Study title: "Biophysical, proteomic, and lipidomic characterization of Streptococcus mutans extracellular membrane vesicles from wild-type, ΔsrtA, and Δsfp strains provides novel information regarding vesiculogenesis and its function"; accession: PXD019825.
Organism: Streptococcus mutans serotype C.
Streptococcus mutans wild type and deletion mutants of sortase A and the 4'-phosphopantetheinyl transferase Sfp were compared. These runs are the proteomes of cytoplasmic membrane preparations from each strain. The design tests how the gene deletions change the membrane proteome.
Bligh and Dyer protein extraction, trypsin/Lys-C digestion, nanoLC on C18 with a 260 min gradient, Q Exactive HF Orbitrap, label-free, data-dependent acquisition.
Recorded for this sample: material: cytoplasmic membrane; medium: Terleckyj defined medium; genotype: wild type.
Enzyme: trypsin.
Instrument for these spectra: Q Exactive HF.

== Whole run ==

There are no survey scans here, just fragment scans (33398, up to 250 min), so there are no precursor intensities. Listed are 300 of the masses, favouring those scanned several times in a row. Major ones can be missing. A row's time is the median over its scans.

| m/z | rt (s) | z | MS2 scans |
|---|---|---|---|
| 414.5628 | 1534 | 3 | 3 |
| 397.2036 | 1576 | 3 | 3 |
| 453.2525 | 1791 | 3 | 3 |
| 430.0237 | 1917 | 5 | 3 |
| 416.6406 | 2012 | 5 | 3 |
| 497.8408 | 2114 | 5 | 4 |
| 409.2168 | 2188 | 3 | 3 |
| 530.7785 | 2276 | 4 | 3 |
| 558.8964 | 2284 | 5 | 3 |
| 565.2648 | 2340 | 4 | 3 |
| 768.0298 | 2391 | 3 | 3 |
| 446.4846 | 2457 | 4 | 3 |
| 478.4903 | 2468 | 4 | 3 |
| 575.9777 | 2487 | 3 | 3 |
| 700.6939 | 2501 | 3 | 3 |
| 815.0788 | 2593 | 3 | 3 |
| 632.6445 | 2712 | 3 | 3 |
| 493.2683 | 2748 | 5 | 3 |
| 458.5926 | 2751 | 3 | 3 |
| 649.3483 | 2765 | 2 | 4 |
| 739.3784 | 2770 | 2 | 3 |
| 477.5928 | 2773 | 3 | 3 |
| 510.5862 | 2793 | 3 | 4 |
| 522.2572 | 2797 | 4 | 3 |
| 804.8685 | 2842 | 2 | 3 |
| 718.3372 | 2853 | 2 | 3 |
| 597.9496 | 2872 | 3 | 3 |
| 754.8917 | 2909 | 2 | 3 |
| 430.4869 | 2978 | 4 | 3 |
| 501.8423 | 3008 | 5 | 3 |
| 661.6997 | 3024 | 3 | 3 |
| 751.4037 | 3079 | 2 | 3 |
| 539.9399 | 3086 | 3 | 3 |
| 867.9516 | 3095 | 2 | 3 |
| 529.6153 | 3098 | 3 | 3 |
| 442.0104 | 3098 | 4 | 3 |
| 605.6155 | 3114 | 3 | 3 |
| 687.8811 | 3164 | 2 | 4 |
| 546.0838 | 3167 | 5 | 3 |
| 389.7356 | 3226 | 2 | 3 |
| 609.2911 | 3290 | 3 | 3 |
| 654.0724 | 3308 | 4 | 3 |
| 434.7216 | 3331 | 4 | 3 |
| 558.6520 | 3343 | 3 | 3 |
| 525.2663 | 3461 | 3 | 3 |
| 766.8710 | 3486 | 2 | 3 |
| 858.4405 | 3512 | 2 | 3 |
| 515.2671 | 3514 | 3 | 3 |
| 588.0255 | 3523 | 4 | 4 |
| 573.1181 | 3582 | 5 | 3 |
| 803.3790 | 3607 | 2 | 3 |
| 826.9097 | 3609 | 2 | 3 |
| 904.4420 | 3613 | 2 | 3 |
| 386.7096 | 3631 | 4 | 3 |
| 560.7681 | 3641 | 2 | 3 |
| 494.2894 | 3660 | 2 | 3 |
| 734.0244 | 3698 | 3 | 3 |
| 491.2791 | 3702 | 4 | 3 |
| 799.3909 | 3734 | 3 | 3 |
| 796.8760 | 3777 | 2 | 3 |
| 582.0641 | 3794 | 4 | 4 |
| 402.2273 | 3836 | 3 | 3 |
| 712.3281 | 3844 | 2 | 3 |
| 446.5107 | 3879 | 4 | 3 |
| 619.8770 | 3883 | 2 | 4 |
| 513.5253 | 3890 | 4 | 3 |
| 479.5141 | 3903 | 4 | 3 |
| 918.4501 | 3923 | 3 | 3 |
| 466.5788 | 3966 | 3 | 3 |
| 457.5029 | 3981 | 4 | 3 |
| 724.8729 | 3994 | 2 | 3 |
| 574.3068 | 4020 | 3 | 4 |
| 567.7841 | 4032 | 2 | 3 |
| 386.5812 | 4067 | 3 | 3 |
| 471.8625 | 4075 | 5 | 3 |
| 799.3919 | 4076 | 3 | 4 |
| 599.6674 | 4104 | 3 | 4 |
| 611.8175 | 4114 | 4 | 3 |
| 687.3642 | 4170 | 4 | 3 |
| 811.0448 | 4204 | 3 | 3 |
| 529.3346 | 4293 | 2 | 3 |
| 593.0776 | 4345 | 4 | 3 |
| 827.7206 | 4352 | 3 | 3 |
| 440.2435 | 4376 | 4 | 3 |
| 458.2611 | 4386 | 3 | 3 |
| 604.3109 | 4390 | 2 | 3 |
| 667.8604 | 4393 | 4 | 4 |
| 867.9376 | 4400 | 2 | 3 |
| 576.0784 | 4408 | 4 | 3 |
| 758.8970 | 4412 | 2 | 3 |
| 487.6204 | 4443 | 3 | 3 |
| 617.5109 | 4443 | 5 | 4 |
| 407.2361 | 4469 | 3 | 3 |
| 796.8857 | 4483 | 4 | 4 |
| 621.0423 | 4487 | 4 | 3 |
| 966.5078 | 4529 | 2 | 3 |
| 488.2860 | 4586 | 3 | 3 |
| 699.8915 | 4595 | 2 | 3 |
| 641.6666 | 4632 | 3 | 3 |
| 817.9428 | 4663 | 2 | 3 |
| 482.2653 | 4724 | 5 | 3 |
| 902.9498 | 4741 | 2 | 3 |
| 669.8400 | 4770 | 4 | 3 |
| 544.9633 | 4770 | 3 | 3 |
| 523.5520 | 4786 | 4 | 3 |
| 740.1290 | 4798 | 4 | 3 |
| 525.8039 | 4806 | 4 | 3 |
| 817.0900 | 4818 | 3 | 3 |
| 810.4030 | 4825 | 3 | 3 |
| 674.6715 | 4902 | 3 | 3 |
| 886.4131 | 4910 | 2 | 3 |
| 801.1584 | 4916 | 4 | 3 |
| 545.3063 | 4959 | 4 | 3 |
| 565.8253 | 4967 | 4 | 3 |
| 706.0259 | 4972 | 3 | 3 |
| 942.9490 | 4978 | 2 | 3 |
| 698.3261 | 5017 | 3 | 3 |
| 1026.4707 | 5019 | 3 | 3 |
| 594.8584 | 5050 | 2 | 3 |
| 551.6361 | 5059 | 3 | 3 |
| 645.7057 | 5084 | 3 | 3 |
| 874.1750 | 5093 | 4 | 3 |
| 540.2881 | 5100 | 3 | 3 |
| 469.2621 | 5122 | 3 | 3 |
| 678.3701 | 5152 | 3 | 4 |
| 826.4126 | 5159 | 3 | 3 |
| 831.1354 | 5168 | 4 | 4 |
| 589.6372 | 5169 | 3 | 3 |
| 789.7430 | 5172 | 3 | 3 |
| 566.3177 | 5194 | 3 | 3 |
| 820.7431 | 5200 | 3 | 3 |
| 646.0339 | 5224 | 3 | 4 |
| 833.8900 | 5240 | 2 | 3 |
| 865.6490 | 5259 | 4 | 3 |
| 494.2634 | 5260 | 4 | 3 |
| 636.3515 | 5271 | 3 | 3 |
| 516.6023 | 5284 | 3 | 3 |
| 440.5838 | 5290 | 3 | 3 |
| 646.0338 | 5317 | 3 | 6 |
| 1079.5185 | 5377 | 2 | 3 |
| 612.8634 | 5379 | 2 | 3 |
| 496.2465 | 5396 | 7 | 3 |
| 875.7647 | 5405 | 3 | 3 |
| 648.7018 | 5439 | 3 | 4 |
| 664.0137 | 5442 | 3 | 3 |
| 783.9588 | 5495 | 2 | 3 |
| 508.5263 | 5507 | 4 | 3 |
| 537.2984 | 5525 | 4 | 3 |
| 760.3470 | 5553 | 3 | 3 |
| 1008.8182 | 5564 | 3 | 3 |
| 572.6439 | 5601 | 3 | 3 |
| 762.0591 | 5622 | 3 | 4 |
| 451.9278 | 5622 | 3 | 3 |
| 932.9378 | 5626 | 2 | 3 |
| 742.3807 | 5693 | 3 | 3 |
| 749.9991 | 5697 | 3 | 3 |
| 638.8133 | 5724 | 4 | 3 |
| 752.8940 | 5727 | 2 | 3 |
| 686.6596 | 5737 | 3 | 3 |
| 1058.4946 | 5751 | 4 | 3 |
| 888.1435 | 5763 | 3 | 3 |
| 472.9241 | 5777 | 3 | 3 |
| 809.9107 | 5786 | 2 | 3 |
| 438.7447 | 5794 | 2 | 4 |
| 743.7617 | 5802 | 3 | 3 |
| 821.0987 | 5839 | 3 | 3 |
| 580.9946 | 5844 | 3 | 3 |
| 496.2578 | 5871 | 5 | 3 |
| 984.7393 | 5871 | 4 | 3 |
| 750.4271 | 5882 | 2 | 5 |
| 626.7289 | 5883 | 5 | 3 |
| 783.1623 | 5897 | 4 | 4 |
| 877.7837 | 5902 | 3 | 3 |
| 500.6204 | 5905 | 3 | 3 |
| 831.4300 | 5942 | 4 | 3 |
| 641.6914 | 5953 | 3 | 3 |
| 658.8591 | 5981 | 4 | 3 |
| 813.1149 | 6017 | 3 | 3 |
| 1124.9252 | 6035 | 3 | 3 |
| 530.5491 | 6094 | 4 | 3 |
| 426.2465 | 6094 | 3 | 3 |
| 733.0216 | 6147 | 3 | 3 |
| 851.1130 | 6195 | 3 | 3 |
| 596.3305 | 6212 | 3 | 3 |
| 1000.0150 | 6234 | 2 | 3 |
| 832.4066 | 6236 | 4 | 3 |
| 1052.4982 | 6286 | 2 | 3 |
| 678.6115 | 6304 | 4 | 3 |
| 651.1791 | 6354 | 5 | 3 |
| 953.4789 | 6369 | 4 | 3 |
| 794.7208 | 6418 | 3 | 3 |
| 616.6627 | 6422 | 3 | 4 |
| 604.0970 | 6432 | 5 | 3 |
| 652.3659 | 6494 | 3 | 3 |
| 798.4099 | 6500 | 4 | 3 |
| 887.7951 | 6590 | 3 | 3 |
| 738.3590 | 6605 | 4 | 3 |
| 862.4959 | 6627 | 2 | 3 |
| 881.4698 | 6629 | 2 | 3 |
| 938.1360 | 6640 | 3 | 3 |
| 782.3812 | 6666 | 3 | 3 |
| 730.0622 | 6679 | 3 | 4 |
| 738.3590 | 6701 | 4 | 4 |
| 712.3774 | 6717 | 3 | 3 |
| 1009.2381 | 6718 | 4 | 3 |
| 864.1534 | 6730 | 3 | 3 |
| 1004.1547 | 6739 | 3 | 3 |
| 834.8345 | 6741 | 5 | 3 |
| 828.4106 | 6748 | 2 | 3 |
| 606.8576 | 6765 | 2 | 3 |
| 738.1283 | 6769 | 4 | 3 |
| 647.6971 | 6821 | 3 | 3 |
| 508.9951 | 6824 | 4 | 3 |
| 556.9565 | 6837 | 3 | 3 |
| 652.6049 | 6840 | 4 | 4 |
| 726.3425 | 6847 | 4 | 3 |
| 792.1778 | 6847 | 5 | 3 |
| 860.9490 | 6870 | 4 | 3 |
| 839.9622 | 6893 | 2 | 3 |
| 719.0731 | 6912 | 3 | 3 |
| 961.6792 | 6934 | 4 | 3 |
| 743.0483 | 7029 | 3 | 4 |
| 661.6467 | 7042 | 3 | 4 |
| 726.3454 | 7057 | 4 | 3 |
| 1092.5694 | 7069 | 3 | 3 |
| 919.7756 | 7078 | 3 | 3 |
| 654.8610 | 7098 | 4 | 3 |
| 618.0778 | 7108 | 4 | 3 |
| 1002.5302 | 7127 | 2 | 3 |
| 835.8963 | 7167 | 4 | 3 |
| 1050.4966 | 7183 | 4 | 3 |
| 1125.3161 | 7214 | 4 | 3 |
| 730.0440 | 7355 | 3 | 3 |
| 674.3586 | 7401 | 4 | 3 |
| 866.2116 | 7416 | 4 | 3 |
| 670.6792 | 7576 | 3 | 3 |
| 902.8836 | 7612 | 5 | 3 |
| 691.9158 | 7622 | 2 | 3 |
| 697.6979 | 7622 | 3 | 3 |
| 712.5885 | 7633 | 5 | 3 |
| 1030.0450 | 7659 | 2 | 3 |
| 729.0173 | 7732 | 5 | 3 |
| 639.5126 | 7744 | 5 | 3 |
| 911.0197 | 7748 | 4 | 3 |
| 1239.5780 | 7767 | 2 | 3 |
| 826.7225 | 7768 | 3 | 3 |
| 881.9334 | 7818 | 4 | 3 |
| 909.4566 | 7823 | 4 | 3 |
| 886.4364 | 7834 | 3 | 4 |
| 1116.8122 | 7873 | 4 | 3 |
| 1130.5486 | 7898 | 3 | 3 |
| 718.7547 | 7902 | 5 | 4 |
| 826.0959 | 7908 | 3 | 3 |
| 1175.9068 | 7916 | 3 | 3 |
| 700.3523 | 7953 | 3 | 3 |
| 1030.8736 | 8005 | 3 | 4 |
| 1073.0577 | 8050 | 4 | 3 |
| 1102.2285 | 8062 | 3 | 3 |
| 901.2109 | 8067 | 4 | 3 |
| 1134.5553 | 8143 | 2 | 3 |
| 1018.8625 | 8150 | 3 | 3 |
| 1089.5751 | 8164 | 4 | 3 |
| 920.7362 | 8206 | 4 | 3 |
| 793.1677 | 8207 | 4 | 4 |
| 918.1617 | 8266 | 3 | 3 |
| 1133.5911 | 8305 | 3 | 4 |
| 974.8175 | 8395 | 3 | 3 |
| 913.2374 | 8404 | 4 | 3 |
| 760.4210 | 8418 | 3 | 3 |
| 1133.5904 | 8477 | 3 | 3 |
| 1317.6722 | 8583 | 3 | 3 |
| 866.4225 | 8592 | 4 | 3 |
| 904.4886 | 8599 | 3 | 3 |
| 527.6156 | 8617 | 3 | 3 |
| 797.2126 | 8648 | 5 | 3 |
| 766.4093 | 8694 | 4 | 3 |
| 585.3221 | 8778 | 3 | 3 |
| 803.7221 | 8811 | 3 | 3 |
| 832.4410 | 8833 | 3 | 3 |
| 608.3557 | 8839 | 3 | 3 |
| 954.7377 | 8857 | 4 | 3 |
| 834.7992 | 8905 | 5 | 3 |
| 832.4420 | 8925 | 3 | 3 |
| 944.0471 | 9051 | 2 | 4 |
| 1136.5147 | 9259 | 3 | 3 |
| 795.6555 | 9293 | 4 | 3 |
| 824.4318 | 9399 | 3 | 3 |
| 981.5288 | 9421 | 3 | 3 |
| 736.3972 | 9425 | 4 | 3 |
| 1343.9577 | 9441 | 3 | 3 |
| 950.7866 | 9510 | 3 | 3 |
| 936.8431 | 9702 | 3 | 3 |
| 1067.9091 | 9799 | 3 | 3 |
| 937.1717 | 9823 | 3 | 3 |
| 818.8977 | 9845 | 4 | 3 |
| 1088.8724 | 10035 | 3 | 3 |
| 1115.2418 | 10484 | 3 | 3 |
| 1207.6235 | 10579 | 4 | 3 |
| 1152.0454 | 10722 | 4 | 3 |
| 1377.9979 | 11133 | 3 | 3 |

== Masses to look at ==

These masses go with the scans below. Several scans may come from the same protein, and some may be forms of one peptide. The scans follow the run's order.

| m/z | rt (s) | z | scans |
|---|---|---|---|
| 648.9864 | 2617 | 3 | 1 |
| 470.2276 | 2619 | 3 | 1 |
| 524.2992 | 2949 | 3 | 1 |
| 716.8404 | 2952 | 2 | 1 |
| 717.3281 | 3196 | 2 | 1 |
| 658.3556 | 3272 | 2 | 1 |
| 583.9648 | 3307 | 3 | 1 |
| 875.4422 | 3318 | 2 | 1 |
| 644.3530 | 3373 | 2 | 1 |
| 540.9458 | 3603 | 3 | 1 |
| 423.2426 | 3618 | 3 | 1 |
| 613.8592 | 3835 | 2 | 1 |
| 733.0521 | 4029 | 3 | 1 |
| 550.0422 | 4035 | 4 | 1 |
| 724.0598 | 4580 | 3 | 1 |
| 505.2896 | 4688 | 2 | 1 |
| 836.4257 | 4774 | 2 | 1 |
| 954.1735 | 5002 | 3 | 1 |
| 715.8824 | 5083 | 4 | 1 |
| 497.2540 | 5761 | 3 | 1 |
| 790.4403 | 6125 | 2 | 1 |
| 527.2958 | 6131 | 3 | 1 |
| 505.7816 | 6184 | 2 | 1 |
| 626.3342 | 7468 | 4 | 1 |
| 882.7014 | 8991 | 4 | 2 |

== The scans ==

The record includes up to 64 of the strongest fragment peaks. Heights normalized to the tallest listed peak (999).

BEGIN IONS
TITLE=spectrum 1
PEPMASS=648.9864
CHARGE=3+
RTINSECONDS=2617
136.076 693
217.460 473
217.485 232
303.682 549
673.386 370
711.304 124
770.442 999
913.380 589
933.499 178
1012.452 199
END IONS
Likeliest peptide: AGVHSGDSMAVYPPQTLSK
Match probability: 0.90
Peaks accounted for: 136.076: imm(Y), 673.386: y6, 711.304: b8, 770.442: y7, 913.380: b10, 933.499: y8, 1012.452: b11

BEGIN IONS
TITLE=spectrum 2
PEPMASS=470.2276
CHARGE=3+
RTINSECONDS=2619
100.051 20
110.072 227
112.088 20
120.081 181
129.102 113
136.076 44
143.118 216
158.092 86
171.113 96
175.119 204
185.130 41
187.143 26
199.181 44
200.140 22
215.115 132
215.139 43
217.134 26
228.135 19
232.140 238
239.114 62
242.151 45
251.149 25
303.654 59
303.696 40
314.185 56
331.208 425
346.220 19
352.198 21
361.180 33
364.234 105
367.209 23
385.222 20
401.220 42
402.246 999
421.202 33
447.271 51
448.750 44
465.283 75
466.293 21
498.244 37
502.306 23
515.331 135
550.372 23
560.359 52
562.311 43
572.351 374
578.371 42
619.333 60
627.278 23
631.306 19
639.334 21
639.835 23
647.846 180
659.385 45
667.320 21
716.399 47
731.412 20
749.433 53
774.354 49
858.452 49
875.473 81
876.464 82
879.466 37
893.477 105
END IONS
Likeliest peptide: FPFDKFEHGER
Match probability: 0.98
Peaks accounted for: 110.072: imm(H), 112.088: imm(R-NH3), 120.081: imm(F), 158.092: y1-NH3, 175.119: y1, 217.134: a2, 361.180: y3, 421.202: y10(3+), 498.244: y4, 627.278: y5, 631.306: y10(2+), 774.354: y6
Probable second peptide in the scan: LLHTLNGSGLAVGR/3 at m/z 469.94, with 232.140: y2, 331.208: y3, 364.234: b3, 402.246: y4, 465.283: b4, 515.331: y5, 572.351: y6, 578.371: b5, 659.385: y7, 749.433: b7

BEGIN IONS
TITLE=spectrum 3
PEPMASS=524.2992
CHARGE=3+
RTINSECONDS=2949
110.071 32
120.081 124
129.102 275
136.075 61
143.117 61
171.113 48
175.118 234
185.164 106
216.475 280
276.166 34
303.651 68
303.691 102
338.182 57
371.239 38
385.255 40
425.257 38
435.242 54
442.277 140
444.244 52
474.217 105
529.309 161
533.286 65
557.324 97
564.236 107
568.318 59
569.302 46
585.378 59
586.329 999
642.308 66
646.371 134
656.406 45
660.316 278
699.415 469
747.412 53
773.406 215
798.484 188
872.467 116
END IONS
Likeliest peptide: SEKESVIVLGSGPIR
Match probability: 0.99
Peaks accounted for: 143.117: LG-CO internal, 171.113: LG internal, 175.118: y1, 385.255: y3, 442.277: y4, 444.244: KESV internal, 474.217: b4, 529.309: y5, 568.318: y6-H2O, 569.302: y6-NH3, 586.329: y6, 642.308: b6-H2O, 660.316: b6, 699.415: y7, 773.406: b7, 798.484: y8, 872.467: b8

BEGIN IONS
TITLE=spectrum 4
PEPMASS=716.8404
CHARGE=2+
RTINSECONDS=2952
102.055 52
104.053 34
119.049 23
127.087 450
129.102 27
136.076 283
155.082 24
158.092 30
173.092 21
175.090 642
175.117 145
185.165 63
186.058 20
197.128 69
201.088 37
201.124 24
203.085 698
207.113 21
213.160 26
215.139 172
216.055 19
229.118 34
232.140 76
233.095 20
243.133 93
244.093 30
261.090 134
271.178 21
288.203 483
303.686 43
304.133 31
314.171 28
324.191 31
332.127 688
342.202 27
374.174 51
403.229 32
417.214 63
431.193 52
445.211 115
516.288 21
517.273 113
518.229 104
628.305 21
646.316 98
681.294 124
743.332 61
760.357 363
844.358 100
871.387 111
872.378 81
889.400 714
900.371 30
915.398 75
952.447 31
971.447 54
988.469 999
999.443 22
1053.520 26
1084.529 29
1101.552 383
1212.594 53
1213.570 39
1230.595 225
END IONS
Likeliest peptide: AMEIVENENDLR
Match probability: 0.99
Peaks accounted for: 102.055: imm(E), 104.053: imm(M), 158.092: y1-NH3, 175.090: a2, 175.117: y1, 185.165: IV-CO internal, 201.124: VE-CO internal, 203.085: b2, 213.160: IV internal, 215.139: EI-CO internal, 229.118: VE internal, 233.095: ME-CO internal, 243.133: EI internal, 244.093: EN internal, 261.090: ME internal, 271.178: y2-NH3, 288.203: y2, 304.133: a3, 324.191: EIV-H2O internal, 332.127: b3, 342.202: EIV internal, 374.174: MEI internal, 403.229: y3, 417.214: a4, 445.211: b4, 517.273: y4, 628.305: y5-H2O, 646.316: y5, 743.332: y6-NH3, 760.357: y6, 871.387: y7-H2O, 872.378: y7-NH3, 889.400: y7, 971.447: y8-NH3, 988.469: y8, 1084.529: y9-NH3, 1101.552: y9, 1212.594: y10-H2O, 1213.570: y10-NH3, 1230.595: y10

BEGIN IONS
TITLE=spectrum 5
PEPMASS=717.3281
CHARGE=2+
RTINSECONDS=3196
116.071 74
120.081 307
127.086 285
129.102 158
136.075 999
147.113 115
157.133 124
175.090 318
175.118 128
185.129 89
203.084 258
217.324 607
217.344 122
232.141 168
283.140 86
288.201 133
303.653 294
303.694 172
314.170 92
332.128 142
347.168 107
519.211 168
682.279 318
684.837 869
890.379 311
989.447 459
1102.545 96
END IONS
Likeliest peptide: AMEIVEN[Deamidated]ENDLR
Match probability: 0.50
Not ruled out: AMEIVENEN[Deamidated]DLR 0.45
Too few site-determining ions to place the modification firmly.
Peaks accounted for under the best match: 175.090: a2, 175.118: y1, 203.084: b2, 288.201: y2, 332.128: b3, 890.379: y7, 989.447: y8, 1102.545: y9

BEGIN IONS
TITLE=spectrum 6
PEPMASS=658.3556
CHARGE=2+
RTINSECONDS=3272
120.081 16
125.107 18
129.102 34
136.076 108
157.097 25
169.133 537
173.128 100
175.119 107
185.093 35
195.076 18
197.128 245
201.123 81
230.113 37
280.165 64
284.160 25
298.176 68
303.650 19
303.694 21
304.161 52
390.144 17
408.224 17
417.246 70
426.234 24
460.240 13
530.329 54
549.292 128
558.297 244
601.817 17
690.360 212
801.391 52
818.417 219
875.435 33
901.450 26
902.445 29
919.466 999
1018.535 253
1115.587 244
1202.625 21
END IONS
Likeliest peptide: LSPVTQC[Carbamidomethyl]LIER
Match probability: 0.99
Peaks accounted for: 157.097: SP-CO internal, 169.133: PV-CO internal, 173.128: a2, 175.119: y1, 185.093: SP internal, 197.128: PV internal, 201.123: b2, 230.113: TQ internal, 280.165: b3-H2O, 284.160: SPV internal, 298.176: b3, 304.161: y2, 390.144: TQC[Carbamidomethyl] internal, 417.246: y3, 426.234: PVTQ internal, 460.240: y7(2+), 530.329: y4, 549.292: y9-H2O(2+), 558.297: y9(2+), 601.817: y10(2+), 690.360: y5, 801.391: y6-NH3, 818.417: y6, 901.450: y7-H2O, 902.445: y7-NH3, 919.466: y7, 1018.535: y8, 1115.587: y9, 1202.625: y10

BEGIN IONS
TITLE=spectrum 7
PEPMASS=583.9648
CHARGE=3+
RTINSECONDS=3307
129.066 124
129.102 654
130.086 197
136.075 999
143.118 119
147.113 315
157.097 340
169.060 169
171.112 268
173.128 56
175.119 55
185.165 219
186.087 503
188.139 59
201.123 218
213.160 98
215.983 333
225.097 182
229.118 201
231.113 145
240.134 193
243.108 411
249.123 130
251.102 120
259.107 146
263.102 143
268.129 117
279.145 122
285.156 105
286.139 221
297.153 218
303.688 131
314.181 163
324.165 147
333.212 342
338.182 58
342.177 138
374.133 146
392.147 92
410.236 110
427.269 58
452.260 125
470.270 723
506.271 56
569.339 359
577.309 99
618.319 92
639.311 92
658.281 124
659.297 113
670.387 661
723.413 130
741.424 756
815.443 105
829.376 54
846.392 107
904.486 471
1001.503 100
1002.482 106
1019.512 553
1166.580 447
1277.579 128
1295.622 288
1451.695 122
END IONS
Likeliest peptide: IGQGVEFDYATVHSVK
Match probability: 0.99
Peaks accounted for: 129.102: y1-H2O, 130.086: y1-NH3, 136.075: imm(Y), 143.118: a2, 147.113: y1, 157.097: GV internal, 171.112: b2, 173.128: TV-CO internal, 186.087: GQ internal, 201.123: TV internal, 225.097: HS internal, 229.118: VE internal, 243.108: GQG internal, 263.102: FD internal, 268.129: GVE-H2O internal, 285.156: QGV internal, 286.139: GVE internal, 324.165: VHS internal, 333.212: y3, 338.182: b4-H2O, 342.177: GQGV internal, 374.133: EFD-H2O internal, 392.147: EFD internal, 452.260: y4-H2O, 470.270: y4, 569.339: y5, 639.311: y11-H2O(2+), 670.387: y6, 723.413: y7-H2O, 741.424: y7, 829.376: b8-NH3, 846.392: b8, 904.486: y8, 1001.503: y9-H2O, 1002.482: y9-NH3, 1019.512: y9, 1166.580: y10, 1295.622: y11

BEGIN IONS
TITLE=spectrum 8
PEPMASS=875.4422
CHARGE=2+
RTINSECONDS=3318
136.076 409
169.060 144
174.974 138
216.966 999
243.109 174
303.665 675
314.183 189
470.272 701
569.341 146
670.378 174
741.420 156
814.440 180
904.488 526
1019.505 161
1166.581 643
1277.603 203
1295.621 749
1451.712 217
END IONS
Same neutral mass as scan 7, at another charge and at about the same time. Shared peaks include scan 7's y4, y5, y6, y7, y8, y9, y10 and y11.
Likeliest peptide: IGQGVEFDYATVHSVK
Match probability: 0.99
Peaks accounted for: 136.076: imm(Y), 243.109: GQG internal, 470.272: y4, 569.341: y5, 670.378: y6, 741.420: y7, 904.488: y8, 1019.505: y9, 1166.581: y10, 1277.603: y11-H2O, 1295.621: y11, 1451.712: y13

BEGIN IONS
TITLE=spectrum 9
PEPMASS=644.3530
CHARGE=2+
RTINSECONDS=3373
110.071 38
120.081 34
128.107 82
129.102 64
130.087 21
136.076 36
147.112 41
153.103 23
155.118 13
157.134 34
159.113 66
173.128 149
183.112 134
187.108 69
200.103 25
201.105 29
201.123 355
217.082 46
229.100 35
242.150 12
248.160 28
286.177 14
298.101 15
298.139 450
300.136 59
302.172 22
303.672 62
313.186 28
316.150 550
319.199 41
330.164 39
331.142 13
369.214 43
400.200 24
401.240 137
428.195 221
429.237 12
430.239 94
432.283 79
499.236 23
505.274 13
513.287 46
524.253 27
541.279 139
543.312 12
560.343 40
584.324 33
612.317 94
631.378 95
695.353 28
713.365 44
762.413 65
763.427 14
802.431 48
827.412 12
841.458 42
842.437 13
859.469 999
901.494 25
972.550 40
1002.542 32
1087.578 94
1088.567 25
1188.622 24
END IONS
Likeliest peptide: VTDIPMAQIATK
Match probability: 0.99
Peaks accounted for: 129.102: y1-H2O, 130.087: y1-NH3, 147.112: y1, 173.128: a2, 183.112: b2-H2O, 200.103: AQ internal, 201.105: PM-CO internal, 201.123: b2, 217.082: TD internal, 229.100: PM internal, 242.150: QI internal, 248.160: y2, 286.177: IAT internal, 298.139: b3-H2O, 300.136: PMA internal, 302.172: y3-NH3, 313.186: AQI internal, 316.150: b3, 319.199: y3, 330.164: TDI internal, 331.142: MAQ internal, 401.240: a4, 428.195: PMAQ internal, 429.237: b4, 430.239: y8(2+), 432.283: y4, 541.279: PMAQI internal, 543.312: y5-NH3, 560.343: y5, 612.317: PMAQIA internal, 631.378: y6, 762.413: y7, 841.458: y8-H2O, 842.437: y8-NH3, 859.469: y8, 972.550: y9, 1087.578: y10, 1188.622: y11

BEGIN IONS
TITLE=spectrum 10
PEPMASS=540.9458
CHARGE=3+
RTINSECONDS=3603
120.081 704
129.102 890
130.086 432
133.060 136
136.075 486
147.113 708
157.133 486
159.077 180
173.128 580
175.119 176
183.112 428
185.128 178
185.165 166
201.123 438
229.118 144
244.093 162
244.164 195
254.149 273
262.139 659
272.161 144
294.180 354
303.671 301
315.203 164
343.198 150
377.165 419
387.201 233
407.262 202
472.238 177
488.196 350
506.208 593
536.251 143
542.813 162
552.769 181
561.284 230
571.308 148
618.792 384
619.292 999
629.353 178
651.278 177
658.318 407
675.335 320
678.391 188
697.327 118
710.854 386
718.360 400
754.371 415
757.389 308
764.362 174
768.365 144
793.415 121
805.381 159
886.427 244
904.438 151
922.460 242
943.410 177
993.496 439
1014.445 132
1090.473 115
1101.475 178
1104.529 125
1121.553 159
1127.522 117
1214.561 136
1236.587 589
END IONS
Likeliest peptide: LSAIDQAEDRDLFK
Match probability: 0.99
Peaks accounted for: 120.081: imm(F), 129.102: y1-H2O, 130.086: y1-NH3, 147.113: y1, 157.133: AI-CO internal, 159.077: SA internal, 173.128: a2, 183.112: b2-H2O, 185.128: AI internal, 201.123: b2, 229.118: ID internal, 244.093: DQ internal, 244.164: a3, 254.149: b3-H2O, 272.161: b3, 294.180: y2, 407.262: y3, 552.769: y9-NH3(2+), 561.284: y9(2+), 618.792: y10(2+), 675.335: y11(2+), 678.391: y5, 710.854: y12(2+), 754.371: y13(2+), 793.415: y6, 922.460: y7, 993.496: y8, 1104.529: y9-NH3, 1121.553: y9, 1214.561: b11, 1236.587: y10

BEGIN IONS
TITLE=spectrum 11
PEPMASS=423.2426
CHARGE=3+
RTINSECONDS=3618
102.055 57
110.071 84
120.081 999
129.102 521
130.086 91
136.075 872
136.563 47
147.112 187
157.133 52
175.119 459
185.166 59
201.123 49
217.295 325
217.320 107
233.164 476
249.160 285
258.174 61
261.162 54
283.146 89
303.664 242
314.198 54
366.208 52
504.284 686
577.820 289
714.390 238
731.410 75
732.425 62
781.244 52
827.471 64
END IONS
Likeliest peptide: LFYLSEAIRR
Match probability: 0.99
Peaks accounted for: 102.055: imm(E), 120.081: imm(F), 136.075: imm(Y), 175.119: y1, 201.123: LS internal, 233.164: a2, 258.174: y4(2+), 261.162: b2, 314.198: y2-NH3, 366.208: y6(2+), 504.284: y8(2+), 577.820: y9(2+), 714.390: y6-NH3, 731.410: y6, 827.471: y7-NH3

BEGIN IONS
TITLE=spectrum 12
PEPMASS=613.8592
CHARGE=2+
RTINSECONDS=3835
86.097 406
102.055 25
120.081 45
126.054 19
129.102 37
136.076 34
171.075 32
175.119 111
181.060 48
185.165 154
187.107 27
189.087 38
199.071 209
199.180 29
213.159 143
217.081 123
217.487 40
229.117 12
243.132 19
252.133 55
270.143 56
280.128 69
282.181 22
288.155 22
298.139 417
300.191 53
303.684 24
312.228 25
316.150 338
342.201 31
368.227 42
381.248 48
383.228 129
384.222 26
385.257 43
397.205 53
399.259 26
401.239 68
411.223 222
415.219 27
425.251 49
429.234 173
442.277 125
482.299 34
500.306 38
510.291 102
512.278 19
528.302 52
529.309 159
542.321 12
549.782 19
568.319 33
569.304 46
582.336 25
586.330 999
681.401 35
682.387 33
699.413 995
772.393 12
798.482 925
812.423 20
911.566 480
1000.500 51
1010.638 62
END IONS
Against scan 3, the neutral mass is about 344.17 Da lighter. Shared peaks include that scan's y1, y3, y4, y5, y6, y7 and y8. Shifted by that mass: scan 3's b6 to 316.150 (b3 here), b7 to 429.234 (b4 here), b8 to 528.302 (b5 here).
Likeliest peptide: ESVIVLGSGPIR
Match probability: 0.99
Peaks accounted for: 86.097: imm(L/I), 102.055: a1, 175.119: y1, 185.165: VI-CO internal, 187.107: SV internal, 189.087: a2, 199.071: b2-H2O, 213.159: VI internal, 217.081: b2, 282.181: SVI-H2O internal, 288.155: a3, 298.139: b3-H2O, 300.191: SVI internal, 312.228: VIV internal, 316.150: b3, 368.227: y3-NH3, 385.257: y3, 399.259: SVIV internal, 401.239: a4, 411.223: b4-H2O, 425.251: y4-NH3, 429.234: b4, 442.277: y4, 500.306: a5, 510.291: b5-H2O, 512.278: y5-NH3, 528.302: b5, 529.309: y5, 568.319: y6-H2O, 569.304: y6-NH3, 586.330: y6, 681.401: y7-H2O, 682.387: y7-NH3, 699.413: y7, 798.482: y8, 911.566: y9, 1010.638: y10

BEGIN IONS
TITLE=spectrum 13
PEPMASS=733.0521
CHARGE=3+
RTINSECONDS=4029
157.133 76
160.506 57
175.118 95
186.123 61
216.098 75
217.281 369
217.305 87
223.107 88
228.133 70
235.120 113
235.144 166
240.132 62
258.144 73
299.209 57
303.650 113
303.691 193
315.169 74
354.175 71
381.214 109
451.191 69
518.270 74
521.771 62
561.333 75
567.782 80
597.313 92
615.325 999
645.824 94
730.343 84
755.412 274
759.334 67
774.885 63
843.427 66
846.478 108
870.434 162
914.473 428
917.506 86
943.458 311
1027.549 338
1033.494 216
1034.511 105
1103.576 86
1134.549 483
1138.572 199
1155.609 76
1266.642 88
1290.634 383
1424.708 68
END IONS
Likeliest peptide: ALKIEGGC[Carbamidomethyl]NVQLALDPHSFK
Match probability: 0.90
Peaks accounted for: 157.133: a2, 228.133: VQ internal, 235.120: PH internal, 381.214: y3, 518.270: y4, 521.771: b10(2+), 597.313: y5-H2O, 615.325: y5, 730.343: y6, 843.427: y7, 914.473: y8, 943.458: b9, 1027.549: y9, 1138.572: y10-NH3, 1155.609: y10, 1266.642: b12-NH3

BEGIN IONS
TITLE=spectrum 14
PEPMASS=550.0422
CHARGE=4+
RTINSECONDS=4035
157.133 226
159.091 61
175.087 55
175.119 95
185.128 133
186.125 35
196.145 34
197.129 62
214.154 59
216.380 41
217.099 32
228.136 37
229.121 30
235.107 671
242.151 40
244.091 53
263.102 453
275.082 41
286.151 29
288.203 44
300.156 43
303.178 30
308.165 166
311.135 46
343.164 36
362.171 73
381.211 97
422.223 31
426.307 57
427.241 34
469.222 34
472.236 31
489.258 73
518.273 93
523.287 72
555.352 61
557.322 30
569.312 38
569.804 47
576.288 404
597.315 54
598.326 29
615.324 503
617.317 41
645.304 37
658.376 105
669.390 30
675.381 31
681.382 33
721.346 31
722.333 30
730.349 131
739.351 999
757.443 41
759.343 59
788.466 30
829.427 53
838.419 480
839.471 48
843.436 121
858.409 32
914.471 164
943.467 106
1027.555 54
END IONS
Same neutral mass as scan 13, at another charge and at about the same time. Recurring here: scan 13's b9, y3, y4, y5, y6, y7, y8 and y9.
Likeliest peptide: ALKIEGGC[Carbamidomethyl]NVQLALDPHSFK
Match probability: 0.99
Peaks accounted for: 157.133: a2, 185.128: b2, 244.091: EGG internal, 275.082: GGC[Carbamidomethyl] internal, 300.156: IEG internal, 308.165: y5(2+), 381.211: y3, 422.223: y7(2+), 426.307: b4, 469.222: PHSF internal, 472.236: b9(2+), 518.273: y4, 555.352: b5, 569.312: y10-H2O(2+), 569.804: y10-NH3(2+), 597.315: y5-H2O, 615.324: y5, 669.390: b7, 730.349: y6, 829.427: b8, 843.436: y7, 914.471: y8, 943.467: b9, 1027.555: y9
Probable second peptide in the scan: DFVYSWQR/2 at m/z 550.76, with 175.119: y1, 263.102: b2, 303.178: y2, 362.171: b3, 489.258: y3, 576.288: y4, 739.351: y5, 838.419: y6

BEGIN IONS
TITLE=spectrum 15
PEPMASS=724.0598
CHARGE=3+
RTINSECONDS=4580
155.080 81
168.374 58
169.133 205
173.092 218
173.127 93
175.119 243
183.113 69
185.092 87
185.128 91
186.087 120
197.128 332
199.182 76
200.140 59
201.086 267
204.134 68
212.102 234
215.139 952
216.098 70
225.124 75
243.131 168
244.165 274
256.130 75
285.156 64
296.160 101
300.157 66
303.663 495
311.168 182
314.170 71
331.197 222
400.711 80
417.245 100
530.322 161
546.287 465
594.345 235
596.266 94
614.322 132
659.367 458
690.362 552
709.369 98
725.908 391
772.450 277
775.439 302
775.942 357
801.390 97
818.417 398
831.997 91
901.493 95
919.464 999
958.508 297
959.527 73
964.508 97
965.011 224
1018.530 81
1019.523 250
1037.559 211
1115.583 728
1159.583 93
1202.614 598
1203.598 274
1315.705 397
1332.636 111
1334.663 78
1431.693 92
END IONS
Compared with scan 6, the neutral mass is about 854.46 Da heavier. The peaks in common include that scan's y3, y4, y5, y6, y7, y8, y9 and y10.
Likeliest peptide: EIAENGLKLSPVTQC[Carbamidomethyl]LIER
Match probability: 0.90
Peaks accounted for: 169.133: PV-CO internal, 173.092: AE-CO internal, 175.119: y1, 185.092: SP internal, 185.128: IA internal, 197.128: PV internal, 201.086: AE internal, 215.139: a2, 225.124: b2-H2O, 243.131: b2, 285.156: NGL internal, 296.160: b3-H2O, 314.170: b3, 400.711: y6-H2O(2+), 417.245: y3, 530.322: y4, 596.266: b6-H2O, 690.362: y5, 801.390: y6-NH3, 818.417: y6, 919.464: y7, 964.508: y17(2+), 1018.530: y8, 1037.559: b10-H2O, 1115.583: y9, 1202.614: y10, 1315.705: y11
Probable second peptide in the scan: TKVNHLKNPSALFVIANSGELLSQSPK/4 at m/z 723.91, with 244.165: y2, 331.197: y3, 546.287: y5, 659.367: y6, 772.450: y7, 901.493: y8

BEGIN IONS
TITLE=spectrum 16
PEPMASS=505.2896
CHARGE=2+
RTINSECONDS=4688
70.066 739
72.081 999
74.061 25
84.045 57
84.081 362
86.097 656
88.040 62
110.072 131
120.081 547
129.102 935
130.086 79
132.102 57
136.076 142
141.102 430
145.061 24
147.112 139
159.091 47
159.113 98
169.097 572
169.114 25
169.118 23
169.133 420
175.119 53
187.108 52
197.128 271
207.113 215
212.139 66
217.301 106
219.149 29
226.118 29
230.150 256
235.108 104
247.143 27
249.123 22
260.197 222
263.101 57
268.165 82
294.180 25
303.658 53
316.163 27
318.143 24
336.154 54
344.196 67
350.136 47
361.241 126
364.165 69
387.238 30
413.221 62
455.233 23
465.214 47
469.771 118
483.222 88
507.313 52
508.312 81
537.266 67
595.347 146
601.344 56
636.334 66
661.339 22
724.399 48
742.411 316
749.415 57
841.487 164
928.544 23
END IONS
Likeliest peptide: APVFSFTKL
Match probability: 0.99
Peaks accounted for: 70.066: imm(P), 72.081: imm(V), 74.061: imm(T), 84.081: imm(K-NH3), 86.097: imm(L/I), 120.081: imm(F), 132.102: y1, 141.102: a2, 169.097: b2, 169.133: PV-CO internal, 197.128: PV internal, 207.113: FS-CO internal, 212.139: TK-H2O internal, 219.149: VF-CO internal, 230.150: TK internal, 235.108: FS internal, 247.143: VF internal, 249.123: FT internal, 260.197: y2, 268.165: b3, 318.143: SFT-H2O internal, 336.154: SFT internal, 344.196: PVF internal, 361.241: y3, 469.771: y8(2+), 483.222: FSFT internal, 508.312: y4, 595.347: y5, 724.399: y6-H2O, 742.411: y6, 841.487: y7

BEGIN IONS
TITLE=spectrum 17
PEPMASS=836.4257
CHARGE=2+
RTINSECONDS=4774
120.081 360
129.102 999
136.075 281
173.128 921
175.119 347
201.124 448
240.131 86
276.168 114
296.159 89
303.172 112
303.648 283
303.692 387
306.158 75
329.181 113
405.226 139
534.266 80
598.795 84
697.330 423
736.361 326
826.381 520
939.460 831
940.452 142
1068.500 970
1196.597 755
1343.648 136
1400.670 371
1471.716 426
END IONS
Likeliest peptide: SIAGFKEIEYEVMR
Match probability: 0.99
Peaks accounted for: 120.081: imm(F), 136.075: imm(Y), 173.128: a2, 175.119: y1, 201.124: b2, 276.168: FK internal, 306.158: y2, 329.181: b4, 405.226: y3, 534.266: y4, 598.795: y9(2+), 697.330: y5, 736.361: y12(2+), 826.381: y6, 939.460: y7, 1068.500: y8, 1196.597: y9, 1343.648: y10, 1400.670: y11, 1471.716: y12

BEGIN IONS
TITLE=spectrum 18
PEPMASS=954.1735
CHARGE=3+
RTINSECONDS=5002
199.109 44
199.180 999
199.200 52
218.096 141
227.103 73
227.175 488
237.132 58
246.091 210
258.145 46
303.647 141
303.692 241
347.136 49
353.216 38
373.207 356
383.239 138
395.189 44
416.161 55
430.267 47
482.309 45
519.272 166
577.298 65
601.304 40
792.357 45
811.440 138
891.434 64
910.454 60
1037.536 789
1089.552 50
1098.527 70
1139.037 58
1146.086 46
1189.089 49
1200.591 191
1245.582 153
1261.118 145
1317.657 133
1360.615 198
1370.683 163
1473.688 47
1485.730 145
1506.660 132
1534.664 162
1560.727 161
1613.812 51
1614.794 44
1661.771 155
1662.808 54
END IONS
Likeliest peptide: LILGSSLTELGYKDGLYPESQNVHVK
Match probability: 0.90
Peaks accounted for: 199.109: PE-CO internal, 199.180: a2, 227.103: PE internal, 227.175: b2, 237.132: VH internal, 258.145: LGS internal, 383.239: y3, 482.309: y4, 519.272: y9(2+), 811.440: y7, 1037.536: y9, 1189.089: y21(2+), 1200.591: y10, 1261.118: y23(2+), 1317.657: y24(2+), 1370.683: y12, 1485.730: y13, 1613.812: y14

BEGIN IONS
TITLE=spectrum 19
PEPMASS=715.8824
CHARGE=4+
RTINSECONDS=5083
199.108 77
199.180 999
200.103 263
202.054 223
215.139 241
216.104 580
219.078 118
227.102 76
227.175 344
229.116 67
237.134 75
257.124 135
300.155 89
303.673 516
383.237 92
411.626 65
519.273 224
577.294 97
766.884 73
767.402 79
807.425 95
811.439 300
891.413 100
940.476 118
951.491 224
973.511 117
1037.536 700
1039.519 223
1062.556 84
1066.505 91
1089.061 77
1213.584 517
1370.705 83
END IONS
The same neutral mass as scan 18, at another charge. Shared peaks include scan 18's b2, y3, y7, y9, y9(2+) and y12.
Likeliest peptide: LILGSSLTELGYKDGLYPESQNVHVK
Match probability: 0.90
Peaks accounted for: 199.108: PE-CO internal, 199.180: a2, 215.139: LT internal, 227.102: PE internal, 227.175: b2, 237.134: VH internal, 300.155: ELG internal, 383.237: y3, 519.273: y9(2+), 807.425: y14(2+), 811.439: y7, 940.476: y8, 1037.536: y9, 1089.061: y19(2+), 1370.705: y12

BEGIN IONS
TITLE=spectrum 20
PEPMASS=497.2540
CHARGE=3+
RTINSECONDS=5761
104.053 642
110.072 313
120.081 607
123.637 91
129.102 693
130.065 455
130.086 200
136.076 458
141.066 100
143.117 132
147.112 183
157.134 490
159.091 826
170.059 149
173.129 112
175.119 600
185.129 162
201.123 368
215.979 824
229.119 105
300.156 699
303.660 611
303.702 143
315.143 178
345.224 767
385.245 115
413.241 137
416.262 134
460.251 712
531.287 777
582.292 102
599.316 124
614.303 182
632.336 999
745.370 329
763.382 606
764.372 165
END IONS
Likeliest peptide: IADIWQMTADAVR
Match probability: 0.99
Peaks accounted for: 104.053: imm(M), 157.134: a2, 159.091: imm(W), 175.119: y1, 185.129: b2, 201.123: DI-CO internal, 229.119: DI internal, 300.156: b3, 315.143: WQ internal, 345.224: y3, 385.245: a4, 413.241: b4, 460.251: y4, 531.287: y5, 599.316: b5, 632.336: y6, 745.370: y7-H2O, 763.382: y7

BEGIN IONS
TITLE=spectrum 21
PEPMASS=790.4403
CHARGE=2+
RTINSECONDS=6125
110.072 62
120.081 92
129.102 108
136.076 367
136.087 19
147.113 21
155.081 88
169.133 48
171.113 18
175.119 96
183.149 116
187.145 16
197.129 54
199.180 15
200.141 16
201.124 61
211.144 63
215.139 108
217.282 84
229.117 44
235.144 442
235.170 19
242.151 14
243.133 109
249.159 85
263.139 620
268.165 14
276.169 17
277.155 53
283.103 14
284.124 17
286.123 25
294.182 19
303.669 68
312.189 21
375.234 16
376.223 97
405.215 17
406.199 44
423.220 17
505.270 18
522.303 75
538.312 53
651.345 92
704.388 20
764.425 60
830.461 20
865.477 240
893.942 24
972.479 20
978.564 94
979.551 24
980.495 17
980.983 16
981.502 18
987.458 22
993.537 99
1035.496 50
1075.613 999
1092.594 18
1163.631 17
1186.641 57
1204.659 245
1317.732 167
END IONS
Likeliest peptide: VYIEPITIEFVTR
Match probability: 0.99
Peaks accounted for: 120.081: imm(F), 136.076: imm(Y), 175.119: y1, 183.149: PI-CO internal, 187.145: IT-CO internal, 197.129: IT-H2O internal, 201.124: VT internal, 211.144: PI internal, 215.139: IT internal, 235.144: a2, 243.133: IE internal, 249.159: YI-CO internal, 263.139: b2, 276.169: y2, 277.155: YI internal, 294.182: PIT-H2O internal, 312.189: PIT internal, 375.234: y3, 376.223: b3, 406.199: YIE internal, 505.270: b4, 522.303: y4, 538.312: y9(2+), 651.345: y5, 764.425: y6, 865.477: y7, 978.564: y8, 1075.613: y9, 1186.641: y10-H2O, 1204.659: y10, 1317.732: y11

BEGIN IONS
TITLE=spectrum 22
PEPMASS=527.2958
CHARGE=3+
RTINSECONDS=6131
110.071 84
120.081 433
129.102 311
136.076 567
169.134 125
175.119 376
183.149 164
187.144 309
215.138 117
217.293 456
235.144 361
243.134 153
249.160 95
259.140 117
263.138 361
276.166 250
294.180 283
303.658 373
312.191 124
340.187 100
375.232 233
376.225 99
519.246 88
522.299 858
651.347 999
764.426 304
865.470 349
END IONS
Same neutral mass as scan 21, in a different charge state and at about the same time. Recurring here: scan 21's b3, y1, y2, y3, y4, y5, y6 and y7.
Likeliest peptide: VYIEPITIEFVTR
Match probability: 0.99
Peaks accounted for: 120.081: imm(F), 136.076: imm(Y), 175.119: y1, 187.144: IT-CO internal, 215.138: IT internal, 235.144: a2, 243.134: IE internal, 259.140: y2-NH3, 263.138: b2, 276.166: y2, 294.180: PIT-H2O internal, 312.191: PIT internal, 340.187: IEP internal, 375.232: y3, 376.225: b3, 522.299: y4, 651.347: y5, 764.426: y6, 865.470: y7

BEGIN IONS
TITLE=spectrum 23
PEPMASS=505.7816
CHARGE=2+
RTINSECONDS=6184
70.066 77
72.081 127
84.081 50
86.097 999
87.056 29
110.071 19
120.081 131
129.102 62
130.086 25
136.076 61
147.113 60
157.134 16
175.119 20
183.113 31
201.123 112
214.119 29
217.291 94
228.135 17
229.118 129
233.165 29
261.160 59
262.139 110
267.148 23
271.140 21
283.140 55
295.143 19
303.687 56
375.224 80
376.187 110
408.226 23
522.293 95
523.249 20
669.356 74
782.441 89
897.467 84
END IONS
Likeliest peptide: IDLFFLDK
Match probability: 0.99
Peaks accounted for: 84.081: imm(K-NH3), 86.097: imm(L/I), 120.081: imm(F), 129.102: y1-H2O, 130.086: y1-NH3, 147.113: y1, 201.123: a2, 229.118: b2, 233.165: LF-CO internal, 261.160: LF internal, 262.139: y2, 267.148: FF-CO internal, 295.143: FF internal, 375.224: y3, 376.187: DLF internal, 408.226: LFF internal, 522.293: y4, 669.356: y5, 782.441: y6, 897.467: y7

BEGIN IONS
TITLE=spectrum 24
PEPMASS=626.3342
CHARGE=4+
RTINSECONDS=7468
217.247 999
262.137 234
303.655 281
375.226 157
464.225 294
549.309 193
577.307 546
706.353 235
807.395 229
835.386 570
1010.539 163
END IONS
Likeliest peptide: RGYSIEELSDLTKIDLFFLDK
Match probability: 0.90
Peaks accounted for: 262.137: y2, 375.226: y3, 464.225: b4, 549.309: a5, 577.307: b5, 706.353: b6, 807.395: a7, 835.386: b7, 1010.539: y8

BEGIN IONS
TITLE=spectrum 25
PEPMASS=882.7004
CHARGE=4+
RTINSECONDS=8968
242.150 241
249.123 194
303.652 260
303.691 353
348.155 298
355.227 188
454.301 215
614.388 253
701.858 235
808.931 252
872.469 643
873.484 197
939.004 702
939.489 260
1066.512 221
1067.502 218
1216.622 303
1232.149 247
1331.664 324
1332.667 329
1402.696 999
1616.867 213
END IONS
Likeliest peptide: AFEASYFHLPAFGNVIFTIADDTKEEALALAR
Match probability: 0.90
Peaks accounted for: 249.123: FT internal, 348.155: b3, 614.388: y6, 701.858: y13(2+), 808.931: y15(2+), 872.469: y8, 939.004: y17(2+), 1066.512: b9, 1331.664: y12, 1332.667: y12 isotope, 1402.696: y13, 1616.867: y15

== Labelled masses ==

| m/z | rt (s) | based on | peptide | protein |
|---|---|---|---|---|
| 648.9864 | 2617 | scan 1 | AGVHSGDSMAVYPPQTLSK | carB |
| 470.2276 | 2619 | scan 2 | FPFDKFEHGER | carB |
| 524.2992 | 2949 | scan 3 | SEKESVIVLGSGPIR | carB |
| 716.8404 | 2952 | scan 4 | AMEIVENENDLR | a variant or close relative of carB |
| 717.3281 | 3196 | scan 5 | AMEIVEN[Deamidated]ENDLR (site uncertain) | a variant or close relative of carB |
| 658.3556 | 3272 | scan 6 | LSPVTQC[Carbamidomethyl]LIER | carB |
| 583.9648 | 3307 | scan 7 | IGQGVEFDYATVHSVK | carB |
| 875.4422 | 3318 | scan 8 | IGQGVEFDYATVHSVK | carB |
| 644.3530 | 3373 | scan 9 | VTDIPMAQIATK | carB |
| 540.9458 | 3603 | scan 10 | LSAIDQAEDRDLFK | carB |
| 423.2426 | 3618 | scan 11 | LFYLSEAIRR | carB |
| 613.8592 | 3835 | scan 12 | ESVIVLGSGPIR | carB |
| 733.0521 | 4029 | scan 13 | ALKIEGGC[Carbamidomethyl]NVQLALDPHSFK | carB |
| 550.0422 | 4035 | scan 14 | ALKIEGGC[Carbamidomethyl]NVQLALDPHSFK | carB |
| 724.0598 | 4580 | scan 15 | EIAENGLKLSPVTQC[Carbamidomethyl]LIER | carB |
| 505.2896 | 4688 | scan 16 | APVFSFTKL | carB |
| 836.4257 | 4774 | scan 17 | SIAGFKEIEYEVMR | carB |
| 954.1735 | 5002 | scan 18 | LILGSSLTELGYKDGLYPESQNVHVK | carB |
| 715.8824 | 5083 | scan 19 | LILGSSLTELGYKDGLYPESQNVHVK | carB |
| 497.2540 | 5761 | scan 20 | IADIWQMTADAVR | carB |
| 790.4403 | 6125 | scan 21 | VYIEPITIEFVTR | carB |
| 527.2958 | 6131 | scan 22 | VYIEPITIEFVTR | carB |
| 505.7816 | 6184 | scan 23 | IDLFFLDK | carB |
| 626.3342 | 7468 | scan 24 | RGYSIEELSDLTKIDLFFLDK | carB |
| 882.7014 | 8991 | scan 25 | AFEASYFHLPAFGNVIFTIADDTKEEALALAR | carB |

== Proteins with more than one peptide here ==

- Scans 1, 2, 3, 4, 5, 6, 7, 8, 9, 10, 11, 12, 13, 14, 15, 16, 17, 18, 19, 20, 21, 22, 23, 24 and 25: 20 peptides of Carbamoyl phosphate synthase large chain (carB, Q8DUP3) or of its close relatives.